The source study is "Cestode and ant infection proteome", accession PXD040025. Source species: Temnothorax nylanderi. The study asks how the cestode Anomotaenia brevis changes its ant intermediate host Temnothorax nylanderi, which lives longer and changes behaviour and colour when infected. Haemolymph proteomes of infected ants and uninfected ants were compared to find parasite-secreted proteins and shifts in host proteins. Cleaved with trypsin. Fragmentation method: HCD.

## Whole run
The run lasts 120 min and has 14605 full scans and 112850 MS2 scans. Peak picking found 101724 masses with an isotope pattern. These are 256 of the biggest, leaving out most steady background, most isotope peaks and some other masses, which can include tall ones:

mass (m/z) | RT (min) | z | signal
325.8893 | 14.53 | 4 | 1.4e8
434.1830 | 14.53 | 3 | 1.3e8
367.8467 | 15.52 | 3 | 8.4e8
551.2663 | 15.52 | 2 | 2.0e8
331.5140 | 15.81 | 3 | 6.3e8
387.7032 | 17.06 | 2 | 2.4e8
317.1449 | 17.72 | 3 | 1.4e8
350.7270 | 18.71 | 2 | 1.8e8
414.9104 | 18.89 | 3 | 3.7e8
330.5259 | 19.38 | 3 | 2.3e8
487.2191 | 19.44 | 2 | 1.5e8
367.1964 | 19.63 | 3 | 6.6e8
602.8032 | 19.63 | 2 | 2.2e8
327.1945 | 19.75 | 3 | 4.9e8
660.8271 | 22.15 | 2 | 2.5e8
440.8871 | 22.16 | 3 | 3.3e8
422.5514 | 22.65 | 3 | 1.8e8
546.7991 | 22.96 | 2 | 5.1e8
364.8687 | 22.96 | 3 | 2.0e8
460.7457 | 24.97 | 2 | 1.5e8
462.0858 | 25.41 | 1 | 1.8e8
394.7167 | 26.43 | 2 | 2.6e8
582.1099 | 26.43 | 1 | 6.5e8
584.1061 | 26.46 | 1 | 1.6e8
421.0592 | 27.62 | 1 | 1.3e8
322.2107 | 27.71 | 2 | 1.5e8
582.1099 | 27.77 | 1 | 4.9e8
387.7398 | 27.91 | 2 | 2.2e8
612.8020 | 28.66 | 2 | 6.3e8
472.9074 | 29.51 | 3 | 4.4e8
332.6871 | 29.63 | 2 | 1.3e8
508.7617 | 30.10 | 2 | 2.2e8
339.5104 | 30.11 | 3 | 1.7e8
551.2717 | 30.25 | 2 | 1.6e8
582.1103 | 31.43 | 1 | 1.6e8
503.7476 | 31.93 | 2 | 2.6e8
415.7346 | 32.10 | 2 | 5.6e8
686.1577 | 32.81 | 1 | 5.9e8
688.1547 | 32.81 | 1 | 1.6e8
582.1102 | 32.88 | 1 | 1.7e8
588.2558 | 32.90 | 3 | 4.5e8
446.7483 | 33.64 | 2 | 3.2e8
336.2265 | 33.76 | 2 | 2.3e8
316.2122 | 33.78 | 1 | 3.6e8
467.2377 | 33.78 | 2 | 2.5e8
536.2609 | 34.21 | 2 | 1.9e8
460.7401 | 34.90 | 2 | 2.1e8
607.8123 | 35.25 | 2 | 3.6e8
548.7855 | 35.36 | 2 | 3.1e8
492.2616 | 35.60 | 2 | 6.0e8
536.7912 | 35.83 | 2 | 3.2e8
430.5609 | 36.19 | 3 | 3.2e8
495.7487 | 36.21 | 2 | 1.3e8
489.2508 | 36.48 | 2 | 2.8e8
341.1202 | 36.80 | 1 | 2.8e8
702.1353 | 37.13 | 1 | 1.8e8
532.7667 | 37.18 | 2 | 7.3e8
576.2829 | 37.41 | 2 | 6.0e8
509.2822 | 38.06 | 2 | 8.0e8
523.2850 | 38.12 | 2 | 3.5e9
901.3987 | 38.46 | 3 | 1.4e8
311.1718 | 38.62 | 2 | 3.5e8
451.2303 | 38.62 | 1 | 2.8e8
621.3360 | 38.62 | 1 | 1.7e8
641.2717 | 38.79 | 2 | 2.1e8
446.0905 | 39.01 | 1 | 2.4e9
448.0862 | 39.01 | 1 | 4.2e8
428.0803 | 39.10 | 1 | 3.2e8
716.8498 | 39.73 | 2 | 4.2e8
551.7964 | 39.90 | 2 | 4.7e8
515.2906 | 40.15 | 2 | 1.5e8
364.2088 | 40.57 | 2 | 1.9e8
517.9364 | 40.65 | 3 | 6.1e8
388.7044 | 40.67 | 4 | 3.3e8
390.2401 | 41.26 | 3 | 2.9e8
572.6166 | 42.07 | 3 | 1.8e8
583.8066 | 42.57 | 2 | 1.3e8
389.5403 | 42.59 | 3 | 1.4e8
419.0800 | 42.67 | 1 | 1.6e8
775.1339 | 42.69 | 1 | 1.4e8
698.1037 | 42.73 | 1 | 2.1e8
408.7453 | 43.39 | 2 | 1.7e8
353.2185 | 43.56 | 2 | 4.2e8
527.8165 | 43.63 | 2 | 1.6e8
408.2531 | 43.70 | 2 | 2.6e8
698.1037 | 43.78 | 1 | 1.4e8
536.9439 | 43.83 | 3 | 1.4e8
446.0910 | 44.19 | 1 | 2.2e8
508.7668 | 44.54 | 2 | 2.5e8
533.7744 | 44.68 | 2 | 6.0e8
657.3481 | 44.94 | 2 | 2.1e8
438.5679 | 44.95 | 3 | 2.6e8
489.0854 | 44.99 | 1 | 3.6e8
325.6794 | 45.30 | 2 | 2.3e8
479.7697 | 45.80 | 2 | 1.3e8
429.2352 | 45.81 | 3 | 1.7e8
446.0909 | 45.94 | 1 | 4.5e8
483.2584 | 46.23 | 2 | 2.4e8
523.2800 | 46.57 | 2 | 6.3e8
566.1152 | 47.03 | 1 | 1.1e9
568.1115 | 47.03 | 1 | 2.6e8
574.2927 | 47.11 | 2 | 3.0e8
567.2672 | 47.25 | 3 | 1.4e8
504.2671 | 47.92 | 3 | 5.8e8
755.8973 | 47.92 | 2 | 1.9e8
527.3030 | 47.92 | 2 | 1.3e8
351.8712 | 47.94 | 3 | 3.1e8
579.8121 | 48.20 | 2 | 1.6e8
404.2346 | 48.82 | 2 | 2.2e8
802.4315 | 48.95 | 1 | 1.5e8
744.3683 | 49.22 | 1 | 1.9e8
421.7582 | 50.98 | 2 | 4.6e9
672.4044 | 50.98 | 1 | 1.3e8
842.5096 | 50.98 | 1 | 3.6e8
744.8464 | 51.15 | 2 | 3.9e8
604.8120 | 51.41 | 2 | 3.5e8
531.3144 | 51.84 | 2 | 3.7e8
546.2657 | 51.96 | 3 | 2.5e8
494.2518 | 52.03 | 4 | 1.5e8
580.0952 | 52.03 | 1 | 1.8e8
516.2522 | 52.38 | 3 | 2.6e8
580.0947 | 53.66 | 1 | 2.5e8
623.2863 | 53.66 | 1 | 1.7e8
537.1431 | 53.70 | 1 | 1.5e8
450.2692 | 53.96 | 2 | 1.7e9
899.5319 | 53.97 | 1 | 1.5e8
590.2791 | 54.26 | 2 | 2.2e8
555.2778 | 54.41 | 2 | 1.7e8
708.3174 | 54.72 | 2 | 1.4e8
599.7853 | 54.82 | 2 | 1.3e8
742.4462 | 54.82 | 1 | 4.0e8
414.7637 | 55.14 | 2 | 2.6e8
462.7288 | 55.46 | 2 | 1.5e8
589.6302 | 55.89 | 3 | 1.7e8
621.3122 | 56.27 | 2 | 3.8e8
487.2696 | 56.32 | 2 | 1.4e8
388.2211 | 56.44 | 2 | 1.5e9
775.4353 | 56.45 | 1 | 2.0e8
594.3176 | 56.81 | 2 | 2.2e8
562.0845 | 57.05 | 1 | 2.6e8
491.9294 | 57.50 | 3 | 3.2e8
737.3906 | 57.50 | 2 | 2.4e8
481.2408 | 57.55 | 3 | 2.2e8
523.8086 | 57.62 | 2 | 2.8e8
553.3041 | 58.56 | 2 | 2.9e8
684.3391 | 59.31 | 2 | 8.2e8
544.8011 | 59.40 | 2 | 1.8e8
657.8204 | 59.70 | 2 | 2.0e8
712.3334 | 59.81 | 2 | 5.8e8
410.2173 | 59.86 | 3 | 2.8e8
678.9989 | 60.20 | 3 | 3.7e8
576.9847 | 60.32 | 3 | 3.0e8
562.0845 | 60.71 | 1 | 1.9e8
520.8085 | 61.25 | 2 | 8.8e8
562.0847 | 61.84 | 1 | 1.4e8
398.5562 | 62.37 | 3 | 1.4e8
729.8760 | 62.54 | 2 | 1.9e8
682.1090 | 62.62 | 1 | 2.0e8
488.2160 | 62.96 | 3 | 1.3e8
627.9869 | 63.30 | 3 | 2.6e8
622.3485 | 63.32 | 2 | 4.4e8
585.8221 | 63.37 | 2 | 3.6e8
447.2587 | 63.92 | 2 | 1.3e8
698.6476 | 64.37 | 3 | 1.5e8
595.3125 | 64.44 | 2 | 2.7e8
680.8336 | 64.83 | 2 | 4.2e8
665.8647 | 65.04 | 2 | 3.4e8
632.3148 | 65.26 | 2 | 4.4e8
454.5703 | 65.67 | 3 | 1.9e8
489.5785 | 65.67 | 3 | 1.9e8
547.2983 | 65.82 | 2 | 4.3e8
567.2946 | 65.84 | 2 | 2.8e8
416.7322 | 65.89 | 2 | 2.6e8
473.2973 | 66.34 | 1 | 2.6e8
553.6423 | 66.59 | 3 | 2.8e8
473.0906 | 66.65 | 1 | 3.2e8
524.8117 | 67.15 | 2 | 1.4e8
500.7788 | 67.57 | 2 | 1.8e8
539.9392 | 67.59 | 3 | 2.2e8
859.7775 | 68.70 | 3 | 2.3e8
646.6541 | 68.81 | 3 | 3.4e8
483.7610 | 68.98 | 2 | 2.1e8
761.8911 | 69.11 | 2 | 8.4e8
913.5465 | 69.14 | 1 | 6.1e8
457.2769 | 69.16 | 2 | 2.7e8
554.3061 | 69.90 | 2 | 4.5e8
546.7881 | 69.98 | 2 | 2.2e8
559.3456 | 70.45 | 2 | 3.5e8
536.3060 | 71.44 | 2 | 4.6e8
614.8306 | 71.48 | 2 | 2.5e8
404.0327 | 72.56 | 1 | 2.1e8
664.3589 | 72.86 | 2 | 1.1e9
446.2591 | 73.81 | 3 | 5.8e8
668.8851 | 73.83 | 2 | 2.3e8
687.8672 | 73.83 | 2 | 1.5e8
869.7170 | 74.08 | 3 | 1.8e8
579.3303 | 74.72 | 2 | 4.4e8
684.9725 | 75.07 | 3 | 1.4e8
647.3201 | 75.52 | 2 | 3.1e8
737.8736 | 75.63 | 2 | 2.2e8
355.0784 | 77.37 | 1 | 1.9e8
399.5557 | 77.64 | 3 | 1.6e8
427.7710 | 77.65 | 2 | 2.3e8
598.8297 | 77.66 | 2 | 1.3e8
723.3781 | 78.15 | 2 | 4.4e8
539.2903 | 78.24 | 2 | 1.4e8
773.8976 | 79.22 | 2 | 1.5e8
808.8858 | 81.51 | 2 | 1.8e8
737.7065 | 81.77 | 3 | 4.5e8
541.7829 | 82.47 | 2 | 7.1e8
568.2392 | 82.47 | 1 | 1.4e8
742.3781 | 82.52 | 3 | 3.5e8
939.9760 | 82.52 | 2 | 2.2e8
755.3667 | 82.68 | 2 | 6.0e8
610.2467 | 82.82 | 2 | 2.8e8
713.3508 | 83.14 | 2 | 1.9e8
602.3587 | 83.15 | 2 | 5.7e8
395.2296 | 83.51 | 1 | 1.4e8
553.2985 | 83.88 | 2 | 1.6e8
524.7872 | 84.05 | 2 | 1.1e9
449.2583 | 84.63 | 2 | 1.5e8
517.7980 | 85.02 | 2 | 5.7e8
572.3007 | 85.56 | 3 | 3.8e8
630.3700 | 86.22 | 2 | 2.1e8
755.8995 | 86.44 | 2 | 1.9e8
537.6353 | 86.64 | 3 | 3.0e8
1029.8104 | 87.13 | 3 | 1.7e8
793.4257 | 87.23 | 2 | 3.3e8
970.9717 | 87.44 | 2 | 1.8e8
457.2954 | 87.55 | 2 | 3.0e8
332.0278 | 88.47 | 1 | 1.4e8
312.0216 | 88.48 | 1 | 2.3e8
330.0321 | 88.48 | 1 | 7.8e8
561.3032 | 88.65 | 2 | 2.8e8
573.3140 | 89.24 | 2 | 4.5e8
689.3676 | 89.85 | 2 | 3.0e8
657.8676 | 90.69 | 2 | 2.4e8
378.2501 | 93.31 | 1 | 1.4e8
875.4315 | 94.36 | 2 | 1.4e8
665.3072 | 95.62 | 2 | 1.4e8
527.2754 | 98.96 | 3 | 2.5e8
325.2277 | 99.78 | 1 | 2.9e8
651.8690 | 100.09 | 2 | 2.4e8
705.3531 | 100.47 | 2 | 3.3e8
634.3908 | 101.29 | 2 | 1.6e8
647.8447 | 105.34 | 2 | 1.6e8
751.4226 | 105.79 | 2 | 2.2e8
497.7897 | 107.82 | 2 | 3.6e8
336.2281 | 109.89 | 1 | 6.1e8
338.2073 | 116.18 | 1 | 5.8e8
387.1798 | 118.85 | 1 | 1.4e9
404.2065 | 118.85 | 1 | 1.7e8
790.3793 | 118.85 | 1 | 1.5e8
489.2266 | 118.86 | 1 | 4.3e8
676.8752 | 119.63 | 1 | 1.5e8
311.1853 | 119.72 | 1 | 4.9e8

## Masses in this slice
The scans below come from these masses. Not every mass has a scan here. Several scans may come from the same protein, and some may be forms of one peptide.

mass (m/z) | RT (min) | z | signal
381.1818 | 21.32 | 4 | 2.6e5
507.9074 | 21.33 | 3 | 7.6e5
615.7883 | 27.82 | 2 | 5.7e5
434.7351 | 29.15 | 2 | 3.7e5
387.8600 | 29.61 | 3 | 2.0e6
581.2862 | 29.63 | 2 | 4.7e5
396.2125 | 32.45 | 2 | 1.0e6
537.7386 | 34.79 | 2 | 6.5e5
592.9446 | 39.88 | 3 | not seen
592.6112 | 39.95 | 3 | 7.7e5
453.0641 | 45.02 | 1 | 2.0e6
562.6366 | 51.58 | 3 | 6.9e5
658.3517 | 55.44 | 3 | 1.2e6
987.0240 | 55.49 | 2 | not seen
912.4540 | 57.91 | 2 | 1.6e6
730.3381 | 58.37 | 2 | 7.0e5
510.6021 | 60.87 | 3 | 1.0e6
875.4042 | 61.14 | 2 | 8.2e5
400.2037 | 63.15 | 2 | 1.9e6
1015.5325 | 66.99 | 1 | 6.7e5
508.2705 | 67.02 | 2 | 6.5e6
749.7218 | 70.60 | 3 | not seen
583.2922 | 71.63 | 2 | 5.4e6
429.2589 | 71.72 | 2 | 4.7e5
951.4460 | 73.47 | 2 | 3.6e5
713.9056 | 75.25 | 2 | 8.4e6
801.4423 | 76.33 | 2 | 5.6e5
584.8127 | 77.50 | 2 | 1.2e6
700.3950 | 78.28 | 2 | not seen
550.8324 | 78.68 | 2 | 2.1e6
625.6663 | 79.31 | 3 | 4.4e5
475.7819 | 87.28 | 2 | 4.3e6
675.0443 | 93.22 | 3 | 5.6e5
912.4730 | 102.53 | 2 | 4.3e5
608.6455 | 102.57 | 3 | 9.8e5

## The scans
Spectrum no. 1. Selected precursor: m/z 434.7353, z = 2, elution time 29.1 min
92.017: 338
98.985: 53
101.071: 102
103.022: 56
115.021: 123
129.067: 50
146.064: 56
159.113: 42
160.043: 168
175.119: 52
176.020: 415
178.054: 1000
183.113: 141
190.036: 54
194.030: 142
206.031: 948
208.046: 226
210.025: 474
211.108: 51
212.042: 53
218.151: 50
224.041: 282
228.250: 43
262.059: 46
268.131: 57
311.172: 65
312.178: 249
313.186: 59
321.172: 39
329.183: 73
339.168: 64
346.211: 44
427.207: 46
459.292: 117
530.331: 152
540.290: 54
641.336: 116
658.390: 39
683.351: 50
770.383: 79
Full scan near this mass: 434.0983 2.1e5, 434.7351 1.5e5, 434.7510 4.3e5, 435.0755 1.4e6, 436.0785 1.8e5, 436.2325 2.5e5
Peptide: QVTIDRH (90%)
From: Uncharacterized protein (DBV15_10807, A0A4S2KBS9, Temnothorax longispinosus)
Explained peaks:
a1+ 101.071
b2-NH3+ 211.108
b3-H2O+ 311.172
y2+ 312.178
y5++ 321.172
b3+ 329.183
y3+ 427.207
y4+ 540.290
y5+ 641.336

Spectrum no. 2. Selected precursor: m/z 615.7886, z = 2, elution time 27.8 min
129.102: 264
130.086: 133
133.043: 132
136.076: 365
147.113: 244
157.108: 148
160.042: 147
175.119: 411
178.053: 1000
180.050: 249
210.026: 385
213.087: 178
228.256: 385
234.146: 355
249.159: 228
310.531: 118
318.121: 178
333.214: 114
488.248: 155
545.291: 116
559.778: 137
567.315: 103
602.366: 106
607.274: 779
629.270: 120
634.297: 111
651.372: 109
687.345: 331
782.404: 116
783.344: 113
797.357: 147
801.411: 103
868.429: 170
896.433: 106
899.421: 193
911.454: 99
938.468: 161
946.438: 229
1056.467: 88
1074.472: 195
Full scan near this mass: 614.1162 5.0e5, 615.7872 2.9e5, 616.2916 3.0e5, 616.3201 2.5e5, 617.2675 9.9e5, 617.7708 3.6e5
Peptide: RQYGEYVC[Carbamidomethyl]R (99%)
From: Lachesin isoform X3 (LOC112461659, A0A6J1QJZ3, Temnothorax curvispinosus)
Explained peaks:
C(cam) immonium 133.043
Y immonium 136.076
y1-H2O+ 157.108
y1+ 175.119
y2-NH3+ 318.121
parent-NH3++ 607.274
b5+ 634.297
y6+ 783.344
b6+ 797.357
a7+ 868.429
b7+ 896.433
b8+ 1056.467
y8+ 1074.472

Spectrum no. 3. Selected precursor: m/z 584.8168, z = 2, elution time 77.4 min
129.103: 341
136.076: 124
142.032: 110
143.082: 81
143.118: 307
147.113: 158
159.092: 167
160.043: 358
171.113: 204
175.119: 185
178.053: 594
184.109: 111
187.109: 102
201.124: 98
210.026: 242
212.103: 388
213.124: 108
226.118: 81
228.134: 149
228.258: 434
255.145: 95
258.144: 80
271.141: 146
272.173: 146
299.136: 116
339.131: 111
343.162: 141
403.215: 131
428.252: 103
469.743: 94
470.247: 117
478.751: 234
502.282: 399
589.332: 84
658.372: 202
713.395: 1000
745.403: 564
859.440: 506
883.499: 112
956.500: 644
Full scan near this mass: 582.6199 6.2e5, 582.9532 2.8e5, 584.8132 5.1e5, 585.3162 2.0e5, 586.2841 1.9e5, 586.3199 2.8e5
Peptide: [Acetyl]-AVPNSGVVMPR (90%)
From: Ubiquitin-conjugating enzyme E2 variant 2 (LOC112469002, A0A6J1RIU9, Temnothorax curvispinosus)
Explained peaks:
y1+ 175.119
b2+ 213.124
y2-NH3+ 255.145
y2+ 272.173
internal PNS 299.136
y3+ 403.215
y9-H2O++ 469.743
y9-NH3++ 470.247
y9++ 478.751
y4+ 502.282
y6+ 658.372
y7+ 745.403
y8+ 859.440
y9+ 956.500

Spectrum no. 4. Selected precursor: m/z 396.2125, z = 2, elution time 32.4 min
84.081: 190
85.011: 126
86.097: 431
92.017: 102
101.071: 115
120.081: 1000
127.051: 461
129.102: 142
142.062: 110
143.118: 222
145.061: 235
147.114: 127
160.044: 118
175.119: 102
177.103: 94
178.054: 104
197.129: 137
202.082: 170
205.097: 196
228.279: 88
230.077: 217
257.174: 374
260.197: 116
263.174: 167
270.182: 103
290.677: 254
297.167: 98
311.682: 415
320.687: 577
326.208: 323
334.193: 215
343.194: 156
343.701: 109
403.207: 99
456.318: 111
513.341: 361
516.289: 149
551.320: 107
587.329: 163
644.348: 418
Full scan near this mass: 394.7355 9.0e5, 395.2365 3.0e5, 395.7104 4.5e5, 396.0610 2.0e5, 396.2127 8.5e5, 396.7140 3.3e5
Peptide: FGALNNR (99%)
From: 26S proteasome non-ATPase regulatory subunit 5 (LOC112464582, A0A6J1QYL5, Temnothorax curvispinosus)
Explained peaks:
L/I immonium 86.097
F immonium 120.081
y1+ 175.119
a2+ 177.103
b2+ 205.097
y3+ 403.207
y4+ 516.289
y5+ 587.329
y6+ 644.348

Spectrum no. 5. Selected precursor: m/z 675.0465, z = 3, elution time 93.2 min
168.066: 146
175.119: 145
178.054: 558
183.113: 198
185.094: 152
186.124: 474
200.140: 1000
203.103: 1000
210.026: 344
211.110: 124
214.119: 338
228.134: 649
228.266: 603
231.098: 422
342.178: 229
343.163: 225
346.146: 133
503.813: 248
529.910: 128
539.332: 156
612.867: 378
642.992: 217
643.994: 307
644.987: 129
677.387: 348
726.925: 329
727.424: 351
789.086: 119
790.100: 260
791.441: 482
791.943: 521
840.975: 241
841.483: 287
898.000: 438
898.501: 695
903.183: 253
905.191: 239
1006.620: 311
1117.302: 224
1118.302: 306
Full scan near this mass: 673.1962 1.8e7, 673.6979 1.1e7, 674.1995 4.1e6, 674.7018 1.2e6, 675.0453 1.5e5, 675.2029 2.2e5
Peptide: NINVEVEFAPVITAPRPR via the M+1 peak (99%)
From: Lachesin isoform X3 (LOC112461659, A0A6J1QJZ3, Temnothorax curvispinosus)
Explained peaks:
y1+ 175.119
a2+ 200.140
b2-NH3+ 211.110
b2+ 228.134
b3+ 342.178
internal NVE 343.163
y9++ 503.813
y10++ 539.332
y11++ 612.867
y12++ 677.387
y13++ 726.925
y13++ 13C 727.424
y14++ 791.441
y14++ 13C 791.943
y15++ 840.975
y15++ 13C 841.483
y16++ 898.000
y16++ 13C 898.501
y9+ 1006.620

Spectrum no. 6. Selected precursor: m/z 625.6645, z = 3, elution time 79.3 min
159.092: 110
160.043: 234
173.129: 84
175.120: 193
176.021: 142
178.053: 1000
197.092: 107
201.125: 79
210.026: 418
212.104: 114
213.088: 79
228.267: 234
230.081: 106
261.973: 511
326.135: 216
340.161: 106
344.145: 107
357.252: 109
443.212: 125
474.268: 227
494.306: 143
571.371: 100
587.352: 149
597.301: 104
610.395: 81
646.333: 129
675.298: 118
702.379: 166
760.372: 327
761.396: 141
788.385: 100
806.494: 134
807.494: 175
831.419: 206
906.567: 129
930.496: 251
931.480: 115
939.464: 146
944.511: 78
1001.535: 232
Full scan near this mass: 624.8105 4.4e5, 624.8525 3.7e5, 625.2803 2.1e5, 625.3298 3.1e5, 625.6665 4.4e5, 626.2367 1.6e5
Peptide: RPYTQNLGLEDLGIER via the M+1 peak (99%)
From: Dihydrolipoyl dehydrogenase (LOC112461625, A0A6J1QNZ0, Temnothorax curvispinosus)
Explained peaks:
y1+ 175.120
y4+ 474.268
y5+ 587.352
b5+ 646.333
y6+ 702.379
b6+ 760.372
y7+ 831.419
b8+ 930.496
y8+ 944.511
y9+ 1001.535

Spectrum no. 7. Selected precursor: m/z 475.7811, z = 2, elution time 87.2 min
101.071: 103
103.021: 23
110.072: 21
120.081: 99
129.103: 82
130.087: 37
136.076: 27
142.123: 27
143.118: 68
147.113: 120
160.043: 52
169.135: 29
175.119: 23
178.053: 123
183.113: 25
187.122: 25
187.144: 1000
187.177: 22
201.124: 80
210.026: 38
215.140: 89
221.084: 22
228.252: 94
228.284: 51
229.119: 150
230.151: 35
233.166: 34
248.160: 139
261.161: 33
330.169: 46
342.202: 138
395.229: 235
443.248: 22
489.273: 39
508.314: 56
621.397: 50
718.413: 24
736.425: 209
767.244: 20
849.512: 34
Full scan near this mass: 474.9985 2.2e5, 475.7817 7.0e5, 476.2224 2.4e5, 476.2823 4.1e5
Peptide: TLDLIFTK (99%)
From: Nitrite reductase MB (LOC112460898, A0A6J1QKL2, Temnothorax curvispinosus)
Explained peaks:
F immonium 120.081
y1-H2O+ 129.103
y1-NH3+ 130.087
y1+ 147.113
a2+ 187.144
internal LD-CO 201.124
b2+ 215.140
internal LD 229.119
y2-H2O+ 230.151
internal IF-CO 233.166
y2+ 248.160
internal IF 261.161
b3+ 330.169
internal LDL 342.202
y3+ 395.229
b4+ 443.248
internal DLIF 489.273
y4+ 508.314
y5+ 621.397
y6-H2O+ 718.413
y6+ 736.425
y7+ 849.512

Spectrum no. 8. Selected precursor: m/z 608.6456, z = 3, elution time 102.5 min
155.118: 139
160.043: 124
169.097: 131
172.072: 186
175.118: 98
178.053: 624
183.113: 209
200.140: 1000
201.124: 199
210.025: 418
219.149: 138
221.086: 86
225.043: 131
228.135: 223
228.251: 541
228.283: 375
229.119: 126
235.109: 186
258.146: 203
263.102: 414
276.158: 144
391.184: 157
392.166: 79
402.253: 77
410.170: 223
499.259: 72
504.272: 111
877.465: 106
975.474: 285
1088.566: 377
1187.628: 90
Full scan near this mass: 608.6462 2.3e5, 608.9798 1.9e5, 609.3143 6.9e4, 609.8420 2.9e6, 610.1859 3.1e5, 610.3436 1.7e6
Peptide: NLFDFVLNDNKLDEK (99%)
From: Nitrite reductase MB (LOC112460898, A0A6J1QKL2, Temnothorax curvispinosus)
Explained peaks:
a2+ 200.140
b2+ 228.135
y2-H2O+ 258.146
y2+ 276.158
y3+ 391.184
internal FDF 410.170
y4+ 504.272
y8+ 975.474
y9+ 1088.566
y10+ 1187.628

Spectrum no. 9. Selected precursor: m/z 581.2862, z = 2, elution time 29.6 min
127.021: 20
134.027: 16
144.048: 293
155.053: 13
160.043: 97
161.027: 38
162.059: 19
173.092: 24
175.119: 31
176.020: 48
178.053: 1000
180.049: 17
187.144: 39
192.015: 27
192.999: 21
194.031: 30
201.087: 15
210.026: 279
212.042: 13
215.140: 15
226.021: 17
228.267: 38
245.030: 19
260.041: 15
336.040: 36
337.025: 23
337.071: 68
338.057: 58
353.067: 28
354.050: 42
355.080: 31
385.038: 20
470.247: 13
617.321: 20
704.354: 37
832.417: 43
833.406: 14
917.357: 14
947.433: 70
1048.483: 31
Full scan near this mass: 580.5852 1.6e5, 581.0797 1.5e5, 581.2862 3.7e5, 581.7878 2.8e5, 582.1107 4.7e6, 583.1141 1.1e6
Peptide: ITDGASFTGHR (90%)
From: LOW QUALITY PROTEIN: uncharacterized protein LOC112468525 (LOC112468525, A0A6J1RLA5, Temnothorax curvispinosus)
Explained peaks:
y1+ 175.119
a2+ 187.144
b2+ 215.140
y4+ 470.247
y5+ 617.321
y6+ 704.354
y8+ 832.417
y9+ 947.433
y10+ 1048.483

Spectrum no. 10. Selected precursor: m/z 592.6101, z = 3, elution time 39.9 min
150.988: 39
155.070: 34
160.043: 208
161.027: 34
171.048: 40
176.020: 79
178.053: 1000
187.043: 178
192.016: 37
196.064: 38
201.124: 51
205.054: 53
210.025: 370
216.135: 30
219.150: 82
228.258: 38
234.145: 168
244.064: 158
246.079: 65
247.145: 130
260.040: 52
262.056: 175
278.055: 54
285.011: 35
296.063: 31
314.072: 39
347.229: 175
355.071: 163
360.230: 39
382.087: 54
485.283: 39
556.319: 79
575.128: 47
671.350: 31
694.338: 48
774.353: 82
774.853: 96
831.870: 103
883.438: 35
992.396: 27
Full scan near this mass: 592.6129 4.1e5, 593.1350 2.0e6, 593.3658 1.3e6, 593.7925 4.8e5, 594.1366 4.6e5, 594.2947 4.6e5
Peptide: IDC[Carbamidomethyl]GQRYPDDAPNVR (90%)
From: Ubiquitin-conjugating enzyme E2 variant 2 (LOC112469002, A0A6J1RIU9, Temnothorax curvispinosus)
Explained peaks:
a2+ 201.124
y4+ 485.283
y5+ 556.319
y6+ 671.350
y12++ 694.338
y13++ 774.353
y13++ 13C 774.853
y14++ 831.870
y8+ 883.438

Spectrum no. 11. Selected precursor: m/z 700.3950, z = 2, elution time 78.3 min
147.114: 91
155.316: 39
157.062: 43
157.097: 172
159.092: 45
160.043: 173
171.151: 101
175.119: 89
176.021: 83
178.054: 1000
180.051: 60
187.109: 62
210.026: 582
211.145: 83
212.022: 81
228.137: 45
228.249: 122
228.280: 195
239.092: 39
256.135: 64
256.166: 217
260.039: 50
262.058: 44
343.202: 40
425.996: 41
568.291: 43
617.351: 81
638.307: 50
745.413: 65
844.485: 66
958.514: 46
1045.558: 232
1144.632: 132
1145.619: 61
Peptide: GVVVSNVQLN[Deamidated]LEK (85%); anything else (15%)
From: Dihydrolipoyl dehydrogenase (LOC112461625, A0A6J1QNZ0, Temnothorax curvispinosus)
Explained peaks:
y1+ 147.114
b2+ 157.097
b3+ 256.166
y5+ 617.351
y6+ 745.413
y7+ 844.485
y8+ 958.514
y9+ 1045.558
y10+ 1144.632

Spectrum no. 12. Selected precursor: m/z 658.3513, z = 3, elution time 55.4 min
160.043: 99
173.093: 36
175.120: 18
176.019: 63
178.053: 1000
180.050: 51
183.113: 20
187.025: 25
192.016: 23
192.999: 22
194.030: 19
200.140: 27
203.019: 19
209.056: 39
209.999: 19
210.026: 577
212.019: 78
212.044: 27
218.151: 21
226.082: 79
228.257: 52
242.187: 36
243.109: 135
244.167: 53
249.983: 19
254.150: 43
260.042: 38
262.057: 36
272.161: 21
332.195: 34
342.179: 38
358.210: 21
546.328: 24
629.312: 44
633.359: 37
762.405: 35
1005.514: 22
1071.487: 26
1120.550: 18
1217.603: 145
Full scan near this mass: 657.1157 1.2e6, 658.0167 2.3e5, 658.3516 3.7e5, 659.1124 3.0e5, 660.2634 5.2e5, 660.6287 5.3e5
Peptide: NQVTALKPDGSVESTINAK via the M+1 peak (99%)
From: Dihydrolipoyl dehydrogenase (LOC112461625, A0A6J1QNZ0, Temnothorax curvispinosus)
Explained peaks:
y2-H2O+ 200.140
y2+ 218.151
b2-NH3+ 226.082
b2+ 243.109
y3+ 332.195
b3+ 342.179
y5+ 546.328
y6+ 633.359
y7+ 762.405
y10+ 1005.514
y11+ 1120.550
y12+ 1217.603

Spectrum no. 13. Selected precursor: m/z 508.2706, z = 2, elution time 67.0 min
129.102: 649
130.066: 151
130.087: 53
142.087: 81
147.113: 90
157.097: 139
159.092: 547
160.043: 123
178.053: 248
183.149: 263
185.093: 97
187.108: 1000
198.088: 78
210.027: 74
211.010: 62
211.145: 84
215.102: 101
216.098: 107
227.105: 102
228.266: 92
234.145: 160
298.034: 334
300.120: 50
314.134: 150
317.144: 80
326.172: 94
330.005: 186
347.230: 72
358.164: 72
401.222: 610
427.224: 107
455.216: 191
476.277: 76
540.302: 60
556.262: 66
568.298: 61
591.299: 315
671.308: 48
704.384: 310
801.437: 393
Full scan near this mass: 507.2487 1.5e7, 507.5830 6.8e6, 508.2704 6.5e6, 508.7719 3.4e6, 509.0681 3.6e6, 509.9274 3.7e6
Peptide: DVPLDELSK (99%)
From: Nitrite reductase MB (LOC112460898, A0A6J1QKL2, Temnothorax curvispinosus)
Explained peaks:
y1-H2O+ 129.102
y1-NH3+ 130.087
y1+ 147.113
internal PL-CO 183.149
a2+ 187.108
internal PL 211.145
b2+ 215.102
y2+ 234.145
internal PLD 326.172
y3+ 347.230
internal LDE 358.164
y7++ 401.222
internal PLDE 455.216
y4+ 476.277
internal PLDEL 568.298
y5+ 591.299
y6+ 704.384
y7+ 801.437

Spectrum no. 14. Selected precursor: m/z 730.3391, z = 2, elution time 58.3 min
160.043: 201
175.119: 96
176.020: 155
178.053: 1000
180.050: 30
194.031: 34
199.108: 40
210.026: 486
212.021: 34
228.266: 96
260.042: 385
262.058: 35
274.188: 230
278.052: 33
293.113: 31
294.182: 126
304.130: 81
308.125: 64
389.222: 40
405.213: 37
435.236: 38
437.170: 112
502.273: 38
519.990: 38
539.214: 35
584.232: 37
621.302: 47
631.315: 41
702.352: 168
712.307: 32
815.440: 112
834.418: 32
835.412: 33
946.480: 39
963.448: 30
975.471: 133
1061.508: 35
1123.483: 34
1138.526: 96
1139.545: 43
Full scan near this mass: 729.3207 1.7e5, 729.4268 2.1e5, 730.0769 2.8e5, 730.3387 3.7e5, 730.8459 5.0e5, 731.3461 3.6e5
Peptide: GTYYC[Carbamidomethyl]IAENGVGR (99%)
From: Lachesin isoform X3 (LOC112461659, A0A6J1QJZ3, Temnothorax curvispinosus)
Explained peaks:
y1+ 175.119
b3-H2O+ 304.130
y5+ 502.273
y6+ 631.315
y7+ 702.352
y8+ 815.440
y9+ 975.471
y10+ 1138.526
Another precursor seems to contribute: STFC[Carbamidomethyl]ENVADYPR (2+), giving y3+ 435.236, y5+ 621.302, y8+ 963.448, y9+ 1123.483

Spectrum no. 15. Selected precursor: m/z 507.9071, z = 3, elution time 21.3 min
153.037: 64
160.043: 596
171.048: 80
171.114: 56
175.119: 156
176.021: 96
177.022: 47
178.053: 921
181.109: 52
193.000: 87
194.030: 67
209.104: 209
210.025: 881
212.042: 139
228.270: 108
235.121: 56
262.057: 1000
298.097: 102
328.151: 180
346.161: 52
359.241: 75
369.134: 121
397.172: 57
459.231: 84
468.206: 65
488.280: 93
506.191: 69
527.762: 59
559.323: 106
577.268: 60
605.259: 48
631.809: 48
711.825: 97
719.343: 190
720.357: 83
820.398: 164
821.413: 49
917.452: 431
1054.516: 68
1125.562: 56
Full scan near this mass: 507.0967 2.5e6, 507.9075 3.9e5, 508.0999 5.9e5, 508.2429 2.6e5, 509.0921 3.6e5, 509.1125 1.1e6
Peptide: VC[Carbamidomethyl]HAHPTC[Carbamidomethyl]AEALR (99%)
From: Dihydrolipoyl dehydrogenase (LOC112461625, A0A6J1QNZ0, Temnothorax curvispinosus)
Explained peaks:
y1+ 175.119
internal HAH 346.161
y3+ 359.241
internal C[Carbamidomethyl]HA 369.134
b3+ 397.172
y8++ 459.231
b4+ 468.206
y4+ 488.280
y9++ 527.762
y5+ 559.323
a5+ 577.268
b5+ 605.259
y11++ 631.809
y12++ 711.825
y6+ 719.343
y7+ 820.398
y8+ 917.452
y9+ 1054.516
y10+ 1125.562

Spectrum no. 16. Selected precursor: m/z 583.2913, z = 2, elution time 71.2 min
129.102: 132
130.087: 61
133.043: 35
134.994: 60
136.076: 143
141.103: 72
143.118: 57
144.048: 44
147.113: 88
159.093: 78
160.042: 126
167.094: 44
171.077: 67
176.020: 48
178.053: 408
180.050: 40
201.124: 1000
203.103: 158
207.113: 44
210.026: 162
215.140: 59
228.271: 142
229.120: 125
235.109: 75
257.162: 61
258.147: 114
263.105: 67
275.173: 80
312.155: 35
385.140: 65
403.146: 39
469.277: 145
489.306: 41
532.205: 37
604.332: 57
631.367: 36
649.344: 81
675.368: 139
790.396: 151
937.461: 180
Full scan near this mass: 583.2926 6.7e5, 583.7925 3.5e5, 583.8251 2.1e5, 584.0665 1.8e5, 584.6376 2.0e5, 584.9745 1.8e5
Peptide: DIFDADTIQK (99%)
From: 26S proteasome non-ATPase regulatory subunit 5 (LOC112464582, A0A6J1QYL5, Temnothorax curvispinosus)
Explained peaks:
y1-H2O+ 129.102
y1-NH3+ 130.087
y1+ 147.113
a2+ 201.124
internal TI 215.140
b2+ 229.120
internal FD-CO 235.109
y2-H2O+ 257.162
y2-NH3+ 258.147
internal FD 263.105
y2+ 275.173
internal DADT 403.146
y4+ 489.306
y5+ 604.332
y6+ 675.368
y7+ 790.396
y8+ 937.461

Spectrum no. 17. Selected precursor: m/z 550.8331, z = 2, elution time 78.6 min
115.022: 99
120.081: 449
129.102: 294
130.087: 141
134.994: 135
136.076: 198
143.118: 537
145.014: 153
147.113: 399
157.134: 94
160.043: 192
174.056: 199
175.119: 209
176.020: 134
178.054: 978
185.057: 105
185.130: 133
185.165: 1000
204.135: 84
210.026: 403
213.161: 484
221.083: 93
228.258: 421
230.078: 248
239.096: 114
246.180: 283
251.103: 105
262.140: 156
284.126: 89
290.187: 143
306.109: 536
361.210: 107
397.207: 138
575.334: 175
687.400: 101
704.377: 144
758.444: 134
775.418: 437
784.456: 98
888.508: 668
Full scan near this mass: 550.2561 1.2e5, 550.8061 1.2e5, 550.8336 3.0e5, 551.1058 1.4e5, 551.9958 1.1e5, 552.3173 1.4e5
Peptide: LVLAQ[Deamidated]TLVDK (99%)
From: LOW QUALITY PROTEIN: uncharacterized protein LOC112468525 (LOC112468525, A0A6J1RLA5, Temnothorax curvispinosus)
Explained peaks:
y1-H2O+ 129.102
y1-NH3+ 130.087
y1+ 147.113
a2+ 185.165
b2+ 213.161
y2+ 262.140
y3+ 361.210
y5+ 575.334
y6+ 704.377
y7+ 775.418
y8+ 888.508

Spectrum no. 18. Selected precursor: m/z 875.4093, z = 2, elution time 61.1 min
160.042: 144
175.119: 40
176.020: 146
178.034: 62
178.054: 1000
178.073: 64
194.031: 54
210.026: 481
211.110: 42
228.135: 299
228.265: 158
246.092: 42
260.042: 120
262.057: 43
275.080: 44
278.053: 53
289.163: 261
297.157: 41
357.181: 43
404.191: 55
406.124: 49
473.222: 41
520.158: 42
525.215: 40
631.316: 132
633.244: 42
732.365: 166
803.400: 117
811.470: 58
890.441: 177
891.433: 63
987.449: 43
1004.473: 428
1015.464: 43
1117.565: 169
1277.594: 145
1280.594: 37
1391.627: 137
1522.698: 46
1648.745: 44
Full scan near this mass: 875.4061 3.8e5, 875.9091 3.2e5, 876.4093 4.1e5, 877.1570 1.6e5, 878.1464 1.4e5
Peptide: INMNC[Carbamidomethyl]INSATGAVDNR (99%)
From: Ubiquitin-conjugating enzyme E2 variant 2 (LOC112469002, A0A6J1RIU9, Temnothorax curvispinosus)
Explained peaks:
y1+ 175.119
b2-NH3+ 211.110
b2+ 228.135
internal NM 246.092
internal NC[Carbamidomethyl] 275.080
y2+ 289.163
y3+ 404.191
internal MNC[Carbamidomethyl] 406.124
b4+ 473.222
y6+ 631.316
b5+ 633.244
y7+ 732.365
y8+ 803.400
y9+ 890.441
y10-NH3+ 987.449
y10+ 1004.473
y11+ 1117.565
y12+ 1277.594
y13+ 1391.627
y14+ 1522.698

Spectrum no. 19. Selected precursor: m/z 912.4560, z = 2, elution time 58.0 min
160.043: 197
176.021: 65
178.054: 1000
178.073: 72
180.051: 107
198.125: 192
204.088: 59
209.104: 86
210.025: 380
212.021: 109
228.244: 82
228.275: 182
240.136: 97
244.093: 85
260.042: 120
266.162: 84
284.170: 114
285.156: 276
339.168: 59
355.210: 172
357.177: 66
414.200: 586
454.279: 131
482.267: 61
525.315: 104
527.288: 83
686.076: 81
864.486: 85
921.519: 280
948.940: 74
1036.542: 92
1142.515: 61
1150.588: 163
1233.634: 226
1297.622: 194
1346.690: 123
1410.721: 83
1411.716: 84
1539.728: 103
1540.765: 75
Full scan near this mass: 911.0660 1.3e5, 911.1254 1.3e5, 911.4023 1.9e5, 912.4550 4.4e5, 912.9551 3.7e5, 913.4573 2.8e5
Peptide: no peptide assigned

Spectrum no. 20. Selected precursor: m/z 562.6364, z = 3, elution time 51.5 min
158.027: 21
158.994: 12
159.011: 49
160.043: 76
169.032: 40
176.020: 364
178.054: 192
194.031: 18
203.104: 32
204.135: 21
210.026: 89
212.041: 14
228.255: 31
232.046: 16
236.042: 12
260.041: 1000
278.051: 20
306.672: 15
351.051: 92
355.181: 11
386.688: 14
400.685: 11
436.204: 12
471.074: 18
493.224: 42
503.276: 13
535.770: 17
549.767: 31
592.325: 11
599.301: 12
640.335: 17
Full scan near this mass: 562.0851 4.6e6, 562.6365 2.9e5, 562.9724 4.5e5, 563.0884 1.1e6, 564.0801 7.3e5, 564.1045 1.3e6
Peptide: RFQAHC[Carbamidomethyl]ANIVATLGK (90%)
From: Nitrite reductase MB (LOC112460898, A0A6J1QKL2, Temnothorax curvispinosus)
Explained peaks:
y2+ 204.135
b6++ 400.685
b7++ 436.204
b8++ 493.224
b4+ 503.276
b9++ 549.767
y11++ 592.325
b10++ 599.301
b5+ 640.335

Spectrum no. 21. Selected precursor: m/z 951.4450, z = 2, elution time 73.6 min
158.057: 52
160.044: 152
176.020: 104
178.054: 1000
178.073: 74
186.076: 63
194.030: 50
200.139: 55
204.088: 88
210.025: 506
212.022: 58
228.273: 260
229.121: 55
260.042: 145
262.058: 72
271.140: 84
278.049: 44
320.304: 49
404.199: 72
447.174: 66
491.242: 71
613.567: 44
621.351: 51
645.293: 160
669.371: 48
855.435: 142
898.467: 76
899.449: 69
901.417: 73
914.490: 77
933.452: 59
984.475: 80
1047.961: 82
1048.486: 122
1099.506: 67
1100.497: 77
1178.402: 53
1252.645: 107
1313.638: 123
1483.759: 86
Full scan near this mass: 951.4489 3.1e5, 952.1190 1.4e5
Peptide: SDSGAGITIDEPLPGSNDR via the M+1 peak (90%)
From: LOW QUALITY PROTEIN: uncharacterized protein LOC112458390 (LOC112458390, A0A6J1Q6C8, Temnothorax curvispinosus)
Explained peaks:
y6+ 645.293
y8+ 855.435
y9+ 984.475
y10+ 1099.506
y12+ 1313.638
y14+ 1483.759

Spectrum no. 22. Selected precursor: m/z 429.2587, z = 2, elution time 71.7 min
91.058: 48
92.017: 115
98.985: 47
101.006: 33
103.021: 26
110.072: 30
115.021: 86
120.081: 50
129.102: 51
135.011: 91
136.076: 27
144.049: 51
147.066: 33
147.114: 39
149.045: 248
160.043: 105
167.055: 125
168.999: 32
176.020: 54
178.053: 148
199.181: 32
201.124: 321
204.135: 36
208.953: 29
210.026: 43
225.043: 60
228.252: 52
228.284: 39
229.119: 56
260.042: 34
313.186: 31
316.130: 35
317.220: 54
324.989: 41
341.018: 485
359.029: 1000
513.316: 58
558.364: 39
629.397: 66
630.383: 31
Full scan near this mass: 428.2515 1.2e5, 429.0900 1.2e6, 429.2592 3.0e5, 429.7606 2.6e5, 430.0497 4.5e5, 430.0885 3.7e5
Peptide: DLAGAIIGK (98%)
From: LOW QUALITY PROTEIN: uncharacterized protein LOC112458390 (LOC112458390, A0A6J1Q6C8, Temnothorax curvispinosus)
Explained peaks:
y1-H2O+ 129.102
y1+ 147.114
a2+ 201.124
y2+ 204.135
b2+ 229.119
y3+ 317.220
y6+ 558.364
y7+ 629.397

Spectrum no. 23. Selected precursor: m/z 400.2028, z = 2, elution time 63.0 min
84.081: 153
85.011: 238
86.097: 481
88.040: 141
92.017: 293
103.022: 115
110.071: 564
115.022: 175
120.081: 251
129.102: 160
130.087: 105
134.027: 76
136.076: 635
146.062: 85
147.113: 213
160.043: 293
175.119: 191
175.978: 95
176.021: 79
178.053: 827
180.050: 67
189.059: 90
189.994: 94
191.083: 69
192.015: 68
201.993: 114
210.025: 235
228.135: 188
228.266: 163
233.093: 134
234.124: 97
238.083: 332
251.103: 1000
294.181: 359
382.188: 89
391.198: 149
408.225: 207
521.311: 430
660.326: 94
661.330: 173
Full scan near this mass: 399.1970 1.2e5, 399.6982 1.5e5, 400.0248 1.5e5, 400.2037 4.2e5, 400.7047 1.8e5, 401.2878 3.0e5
Peptide: none found

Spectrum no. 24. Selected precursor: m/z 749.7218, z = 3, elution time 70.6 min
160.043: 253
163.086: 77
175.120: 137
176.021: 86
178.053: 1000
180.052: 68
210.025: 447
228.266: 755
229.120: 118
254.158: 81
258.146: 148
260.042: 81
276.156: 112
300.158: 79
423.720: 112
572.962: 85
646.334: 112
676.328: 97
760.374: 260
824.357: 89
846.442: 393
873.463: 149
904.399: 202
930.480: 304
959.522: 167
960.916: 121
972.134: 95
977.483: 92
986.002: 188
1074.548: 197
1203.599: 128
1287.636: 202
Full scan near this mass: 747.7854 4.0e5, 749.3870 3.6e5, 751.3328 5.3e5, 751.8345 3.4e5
Peptide: RPYTQNLGLEDLGIERDEK via the M+1 peak (99%)
From: Dihydrolipoyl dehydrogenase (LOC112461625, A0A6J1QNZ0, Temnothorax curvispinosus)
Explained peaks:
internal DL 229.120
b2+ 254.158
y2-H2O+ 258.146
y2+ 276.156
internal GLE 300.158
y7++ 423.720
b5+ 646.334
y5+ 676.328
b6+ 760.374
y7+ 846.442
b7+ 873.463
b8+ 930.480
y8+ 959.522
b17-NH3++ 977.483
b17++ 986.002
y9+ 1074.548
y10+ 1203.599
b11+ 1287.636

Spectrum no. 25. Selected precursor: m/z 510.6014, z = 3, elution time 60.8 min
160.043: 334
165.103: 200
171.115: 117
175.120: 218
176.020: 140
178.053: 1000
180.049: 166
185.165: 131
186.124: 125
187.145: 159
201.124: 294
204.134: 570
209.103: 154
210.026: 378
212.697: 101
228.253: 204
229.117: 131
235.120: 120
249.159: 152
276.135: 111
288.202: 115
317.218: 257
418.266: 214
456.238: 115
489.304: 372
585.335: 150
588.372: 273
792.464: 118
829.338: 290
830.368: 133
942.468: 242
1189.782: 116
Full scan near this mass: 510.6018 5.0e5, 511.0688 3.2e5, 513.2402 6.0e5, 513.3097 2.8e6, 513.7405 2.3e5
Peptide: FQAHC[Carbamidomethyl]ANIVATLGK (99%)
From: Nitrite reductase MB (LOC112460898, A0A6J1QKL2, Temnothorax curvispinosus)
Explained peaks:
y2-H2O+ 186.124
y4-NH3++ 201.124
y2+ 204.134
b2+ 276.135
y3+ 317.218
y4+ 418.266
y5+ 489.304
y6+ 588.372
b7+ 829.338

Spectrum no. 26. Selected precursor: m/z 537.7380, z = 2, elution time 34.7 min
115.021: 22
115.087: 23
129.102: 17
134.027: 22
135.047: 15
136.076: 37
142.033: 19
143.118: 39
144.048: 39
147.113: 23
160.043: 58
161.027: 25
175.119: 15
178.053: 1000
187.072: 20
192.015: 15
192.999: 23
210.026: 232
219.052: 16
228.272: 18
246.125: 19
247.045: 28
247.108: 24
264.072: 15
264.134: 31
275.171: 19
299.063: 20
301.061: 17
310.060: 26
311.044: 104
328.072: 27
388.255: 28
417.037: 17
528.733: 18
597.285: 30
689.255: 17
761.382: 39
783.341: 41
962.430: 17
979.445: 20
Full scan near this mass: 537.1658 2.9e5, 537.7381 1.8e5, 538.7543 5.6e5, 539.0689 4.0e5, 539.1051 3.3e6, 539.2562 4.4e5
Peptide: QYGEYVC[Carbamidomethyl]R (90%)
From: Lachesin isoform X3 (LOC112461659, A0A6J1QJZ3, Temnothorax curvispinosus)
Explained peaks:
Y immonium 136.076
y1+ 175.119
a2+ 264.134
parent-H2O++ 528.733
y4+ 597.285
y6+ 783.341

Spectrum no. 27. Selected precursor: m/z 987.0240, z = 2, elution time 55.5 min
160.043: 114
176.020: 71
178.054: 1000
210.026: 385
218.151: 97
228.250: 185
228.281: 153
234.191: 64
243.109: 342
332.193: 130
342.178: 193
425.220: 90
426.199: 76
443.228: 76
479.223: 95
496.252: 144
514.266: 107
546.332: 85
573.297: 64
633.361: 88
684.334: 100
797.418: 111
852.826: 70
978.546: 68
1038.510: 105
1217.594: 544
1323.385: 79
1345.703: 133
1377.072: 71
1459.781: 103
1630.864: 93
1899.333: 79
Peptide: NQVTALKPDGSVESTINAK via the M+1 peak (99%)
From: Dihydrolipoyl dehydrogenase (LOC112461625, A0A6J1QNZ0, Temnothorax curvispinosus)
Explained peaks:
y2+ 218.151
b2+ 243.109
y3+ 332.193
b3+ 342.178
b4-H2O+ 425.220
b4-NH3+ 426.199
b4+ 443.228
b5-H2O+ 496.252
b5+ 514.266
y5+ 546.332
y6+ 633.361
y12+ 1217.594
y13+ 1345.703
y16+ 1630.864

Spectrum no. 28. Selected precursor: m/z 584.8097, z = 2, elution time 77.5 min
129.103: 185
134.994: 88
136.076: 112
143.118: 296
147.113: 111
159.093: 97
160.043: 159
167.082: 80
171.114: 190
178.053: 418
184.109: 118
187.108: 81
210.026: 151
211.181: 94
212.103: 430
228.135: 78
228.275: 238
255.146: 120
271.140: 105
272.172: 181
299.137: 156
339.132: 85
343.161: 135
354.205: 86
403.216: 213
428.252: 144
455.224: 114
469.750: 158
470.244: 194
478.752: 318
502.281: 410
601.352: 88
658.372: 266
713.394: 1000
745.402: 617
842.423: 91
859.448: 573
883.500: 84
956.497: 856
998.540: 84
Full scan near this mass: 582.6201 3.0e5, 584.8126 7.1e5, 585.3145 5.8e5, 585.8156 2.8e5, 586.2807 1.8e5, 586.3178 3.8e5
Same precursor as scan 3 and at about the same time. The peaks in common include that scan's y2+, y3+, y4+, y6+, y7+, y8+, y9+ and y9++.
Peptide: [Acetyl]-AVPNSGVVMPR (99%)
From: Ubiquitin-conjugating enzyme E2 variant 2 (LOC112469002, A0A6J1RIU9, Temnothorax curvispinosus)
Explained peaks:
internal PN-CO 184.109
internal PN 212.103
y2-NH3+ 255.146
y2+ 272.172
internal PNS 299.137
y3+ 403.216
internal PNSGV 455.224
y9-H2O++ 469.750
y9-NH3++ 470.244
y9++ 478.752
y4+ 502.281
y5+ 601.352
y6+ 658.372
y7+ 745.402
y8-NH3+ 842.423
y8+ 859.448
y9+ 956.497

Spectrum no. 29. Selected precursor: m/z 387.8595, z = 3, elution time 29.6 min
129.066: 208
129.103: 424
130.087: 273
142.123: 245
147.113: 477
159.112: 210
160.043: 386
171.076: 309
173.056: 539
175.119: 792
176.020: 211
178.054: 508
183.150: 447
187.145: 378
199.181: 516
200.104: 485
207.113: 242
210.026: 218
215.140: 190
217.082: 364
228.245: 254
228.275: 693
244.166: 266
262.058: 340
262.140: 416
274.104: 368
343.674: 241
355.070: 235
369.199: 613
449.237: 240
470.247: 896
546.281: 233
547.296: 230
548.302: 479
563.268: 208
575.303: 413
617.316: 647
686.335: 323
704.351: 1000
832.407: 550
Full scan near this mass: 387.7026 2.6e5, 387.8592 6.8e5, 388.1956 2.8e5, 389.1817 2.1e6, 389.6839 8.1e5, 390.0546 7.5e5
The same neutral mass as scan 9, in a different charge state and at about the same time. The peaks in common include scan 9's b2+, y1+, y4+, y5+, y6+ and y8+.
Peptide: ITDGASFTGHR (99%)
From: LOW QUALITY PROTEIN: uncharacterized protein LOC112468525 (LOC112468525, A0A6J1RLA5, Temnothorax curvispinosus)
Explained peaks:
y1+ 175.119
a2+ 187.145
b2+ 215.140
internal TDG 274.104
y6-H2O++ 343.674
y3+ 369.199
y4+ 470.247
y5+ 617.316
y6-H2O+ 686.335
y6+ 704.351
y8+ 832.407

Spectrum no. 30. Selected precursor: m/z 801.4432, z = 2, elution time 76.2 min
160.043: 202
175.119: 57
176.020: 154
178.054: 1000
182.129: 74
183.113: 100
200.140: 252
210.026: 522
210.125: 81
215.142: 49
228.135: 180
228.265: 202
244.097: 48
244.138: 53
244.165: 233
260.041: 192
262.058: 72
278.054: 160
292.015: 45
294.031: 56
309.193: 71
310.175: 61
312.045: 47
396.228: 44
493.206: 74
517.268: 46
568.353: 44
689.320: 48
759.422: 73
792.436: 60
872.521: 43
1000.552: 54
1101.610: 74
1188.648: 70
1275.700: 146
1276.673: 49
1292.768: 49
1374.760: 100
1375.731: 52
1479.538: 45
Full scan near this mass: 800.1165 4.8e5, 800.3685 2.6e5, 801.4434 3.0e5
Peptide: QVVSSTGALSLSEVPK (99%)
From: Dihydrolipoyl dehydrogenase (LOC112461625, A0A6J1QNZ0, Temnothorax curvispinosus)
Explained peaks:
a2+ 200.140
b2-H2O+ 210.125
b2+ 228.135
y2+ 244.165
b3-H2O+ 309.193
b3-NH3+ 310.175
b4-H2O+ 396.228
y7+ 759.422
parent-H2O++ 792.436
y8+ 872.521
y10+ 1000.552
y11+ 1101.610
y12+ 1188.648
y13+ 1275.700
y14+ 1374.760

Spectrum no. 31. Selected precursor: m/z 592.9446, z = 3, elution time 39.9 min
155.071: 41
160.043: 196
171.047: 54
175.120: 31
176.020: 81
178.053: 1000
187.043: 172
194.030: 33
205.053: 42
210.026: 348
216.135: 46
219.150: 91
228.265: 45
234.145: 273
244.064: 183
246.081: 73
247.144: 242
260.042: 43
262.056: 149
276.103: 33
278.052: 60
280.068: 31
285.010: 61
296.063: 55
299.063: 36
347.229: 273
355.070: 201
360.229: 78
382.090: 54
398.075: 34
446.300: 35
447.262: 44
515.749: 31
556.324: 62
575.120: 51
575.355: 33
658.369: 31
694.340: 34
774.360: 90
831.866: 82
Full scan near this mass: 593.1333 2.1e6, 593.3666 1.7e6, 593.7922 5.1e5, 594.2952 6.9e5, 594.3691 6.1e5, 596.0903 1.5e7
Peptide: IDC[Carbamidomethyl]GQRYPDDAPNVR via the M+1 peak (85%); anything else (15%)
From: Ubiquitin-conjugating enzyme E2 variant 2 (LOC112469002, A0A6J1RIU9, Temnothorax curvispinosus)
Explained peaks:
y1+ 175.120
y5+ 556.324
y12++ 694.340
y13++ 774.360
y14++ 831.866

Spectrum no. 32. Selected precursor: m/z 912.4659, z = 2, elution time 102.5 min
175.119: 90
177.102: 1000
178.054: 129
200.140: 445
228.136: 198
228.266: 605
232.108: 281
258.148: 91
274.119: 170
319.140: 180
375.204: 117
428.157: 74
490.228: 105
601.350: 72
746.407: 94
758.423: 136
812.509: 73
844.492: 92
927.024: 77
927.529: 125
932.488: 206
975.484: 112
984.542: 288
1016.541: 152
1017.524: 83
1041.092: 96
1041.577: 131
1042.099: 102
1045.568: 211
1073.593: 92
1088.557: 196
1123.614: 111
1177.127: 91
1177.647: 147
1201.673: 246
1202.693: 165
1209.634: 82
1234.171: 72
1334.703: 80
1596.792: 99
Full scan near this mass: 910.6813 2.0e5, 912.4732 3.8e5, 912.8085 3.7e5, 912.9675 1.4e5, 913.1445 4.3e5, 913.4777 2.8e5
Same neutral mass as scan 8, at another charge and at about the same time. The peaks in common include that scan's b2+, y8+ and y9+.
Peptide: NLFDFVLNDNKLDEK (90%)
From: Nitrite reductase MB (LOC112460898, A0A6J1QKL2, Temnothorax curvispinosus)
Explained peaks:
a2+ 200.140
b2+ 228.136
y2-H2O+ 258.148
b3+ 375.204
b4+ 490.228
y6+ 746.407
y8+ 975.484
y9+ 1088.557
y11+ 1334.703
y13+ 1596.792

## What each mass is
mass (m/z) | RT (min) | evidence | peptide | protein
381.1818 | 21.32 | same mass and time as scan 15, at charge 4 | VC[Carbamidomethyl]HAHPTC[Carbamidomethyl]AEALR | Dihydrolipoyl dehydrogenase (A0A6J1QNZ0)
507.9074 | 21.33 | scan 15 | VC[Carbamidomethyl]HAHPTC[Carbamidomethyl]AEALR | Dihydrolipoyl dehydrogenase (A0A6J1QNZ0)
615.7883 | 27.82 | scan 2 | RQYGEYVC[Carbamidomethyl]R | Lachesin isoform X3 (A0A6J1QJZ3)
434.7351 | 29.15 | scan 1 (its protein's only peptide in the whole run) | QVTIDRH | Uncharacterized protein (A0A4S2KBS9) (rests on one peptide)
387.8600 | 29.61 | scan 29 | ITDGASFTGHR | LOW QUALITY PROTEIN: uncharacterized protein LOC112468525 (A0A6J1RLA5)
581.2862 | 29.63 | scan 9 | ITDGASFTGHR | LOW QUALITY PROTEIN: uncharacterized protein LOC112468525 (A0A6J1RLA5)
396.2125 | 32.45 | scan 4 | FGALNNR | 26S proteasome non-ATPase regulatory subunit 5 (A0A6J1QYL5)
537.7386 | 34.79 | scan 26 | QYGEYVC[Carbamidomethyl]R | Lachesin isoform X3 (A0A6J1QJZ3)
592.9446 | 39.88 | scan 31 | IDC[Carbamidomethyl]GQRYPDDAPNVR via the M+1 peak | Ubiquitin-conjugating enzyme E2 variant 2 (A0A6J1RIU9)
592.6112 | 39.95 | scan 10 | IDC[Carbamidomethyl]GQRYPDDAPNVR | Ubiquitin-conjugating enzyme E2 variant 2 (A0A6J1RIU9)
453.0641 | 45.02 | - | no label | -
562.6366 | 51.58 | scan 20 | RFQAHC[Carbamidomethyl]ANIVATLGK | Nitrite reductase MB (A0A6J1QKL2)
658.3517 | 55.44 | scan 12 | NQVTALKPDGSVESTINAK via the M+1 peak | Dihydrolipoyl dehydrogenase (A0A6J1QNZ0)
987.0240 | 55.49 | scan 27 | NQVTALKPDGSVESTINAK via the M+1 peak | Dihydrolipoyl dehydrogenase (A0A6J1QNZ0)
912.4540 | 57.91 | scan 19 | no label | -
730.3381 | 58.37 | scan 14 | GTYYC[Carbamidomethyl]IAENGVGR | Lachesin isoform X3 (A0A6J1QJZ3)
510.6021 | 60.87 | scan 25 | FQAHC[Carbamidomethyl]ANIVATLGK | Nitrite reductase MB (A0A6J1QKL2)
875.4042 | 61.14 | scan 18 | INMNC[Carbamidomethyl]INSATGAVDNR | Ubiquitin-conjugating enzyme E2 variant 2 (A0A6J1RIU9)
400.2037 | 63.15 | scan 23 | no label | -
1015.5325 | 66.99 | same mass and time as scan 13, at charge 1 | DVPLDELSK | Nitrite reductase MB (A0A6J1QKL2)
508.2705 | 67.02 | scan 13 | DVPLDELSK | Nitrite reductase MB (A0A6J1QKL2)
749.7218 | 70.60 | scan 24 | RPYTQNLGLEDLGIERDEK via the M+1 peak | Dihydrolipoyl dehydrogenase (A0A6J1QNZ0)
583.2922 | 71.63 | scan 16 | DIFDADTIQK | 26S proteasome non-ATPase regulatory subunit 5 (A0A6J1QYL5)
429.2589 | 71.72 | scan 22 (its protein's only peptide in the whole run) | DLAGAIIGK | LOW QUALITY PROTEIN: uncharacterized protein LOC112458390 (A0A6J1Q6C8) (rests on one peptide)
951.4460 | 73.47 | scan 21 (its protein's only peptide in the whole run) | SDSGAGITIDEPLPGSNDR via the M+1 peak | LOW QUALITY PROTEIN: uncharacterized protein LOC112458390 (A0A6J1Q6C8) (rests on one peptide)
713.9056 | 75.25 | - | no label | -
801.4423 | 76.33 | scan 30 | QVVSSTGALSLSEVPK | Dihydrolipoyl dehydrogenase (A0A6J1QNZ0)
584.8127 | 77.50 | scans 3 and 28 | [Acetyl]-AVPNSGVVMPR | Ubiquitin-conjugating enzyme E2 variant 2 (A0A6J1RIU9)
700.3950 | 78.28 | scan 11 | GVVVSNVQLN[Deamidated]LEK | Dihydrolipoyl dehydrogenase (A0A6J1QNZ0)
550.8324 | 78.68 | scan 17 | LVLAQ[Deamidated]TLVDK | LOW QUALITY PROTEIN: uncharacterized protein LOC112468525 (A0A6J1RLA5)
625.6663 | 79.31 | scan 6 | RPYTQNLGLEDLGIER via the M+1 peak | Dihydrolipoyl dehydrogenase (A0A6J1QNZ0)
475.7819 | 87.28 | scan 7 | TLDLIFTK | Nitrite reductase MB (A0A6J1QKL2)
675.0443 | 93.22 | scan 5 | NINVEVEFAPVITAPRPR via the M+1 peak | Lachesin isoform X3 (A0A6J1QJZ3)
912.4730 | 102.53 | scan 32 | NLFDFVLNDNKLDEK | Nitrite reductase MB (A0A6J1QKL2)
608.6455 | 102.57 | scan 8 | NLFDFVLNDNKLDEK | Nitrite reductase MB (A0A6J1QKL2)

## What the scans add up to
- Scans 2, 5, 14 and 26: 4 peptides of Lachesin isoform X3 (LOC112461659, A0A6J1QJZ3, Temnothorax curvispinosus). These scans cover residues 196-208, 213-230 and 292-300 of its 391 residues.
- Scans 3, 10, 18, 28 and 31: 3 peptides of Ubiquitin-conjugating enzyme E2 variant 2 (LOC112469002, A0A6J1RIU9, Temnothorax curvispinosus). These scans cover residues 2-12, 68-82 and 87-102 of its 144 residues.
- Scans 4 and 16: 2 peptides of 26S proteasome non-ATPase regulatory subunit 5 (LOC112464582, A0A6J1QYL5, Temnothorax curvispinosus). These scans cover residues 32-38 and 473-482 of its 506 residues.
- Scans 6, 11, 12, 15, 24, 27 and 30: 6 peptides of Dihydrolipoyl dehydrogenase (LOC112461625, A0A6J1QNZ0, Temnothorax curvispinosus). These scans cover residues 108-120, 158-176, 198-213, 315-333 and 482-494 of its 508 residues.
- Scans 7, 8, 13, 20, 25 and 32: 5 peptides of Nitrite reductase MB (LOC112460898, A0A6J1QKL2, Temnothorax curvispinosus). These scans cover residues 6-20, 69-77, 80-94 and 156-163 of its 170 residues.
- Scans 9, 17 and 29: 2 peptides of LOW QUALITY PROTEIN: uncharacterized protein LOC112468525 (LOC112468525, A0A6J1RLA5, Temnothorax curvispinosus). These scans cover residues 1938-1947 and 2026-2036 of its 2040 residues.
- Scans 21 and 22: 2 peptides of LOW QUALITY PROTEIN: uncharacterized protein LOC112458390 (LOC112458390, A0A6J1Q6C8, Temnothorax curvispinosus). These scans cover residues 302-310 and 320-338 of its 911 residues.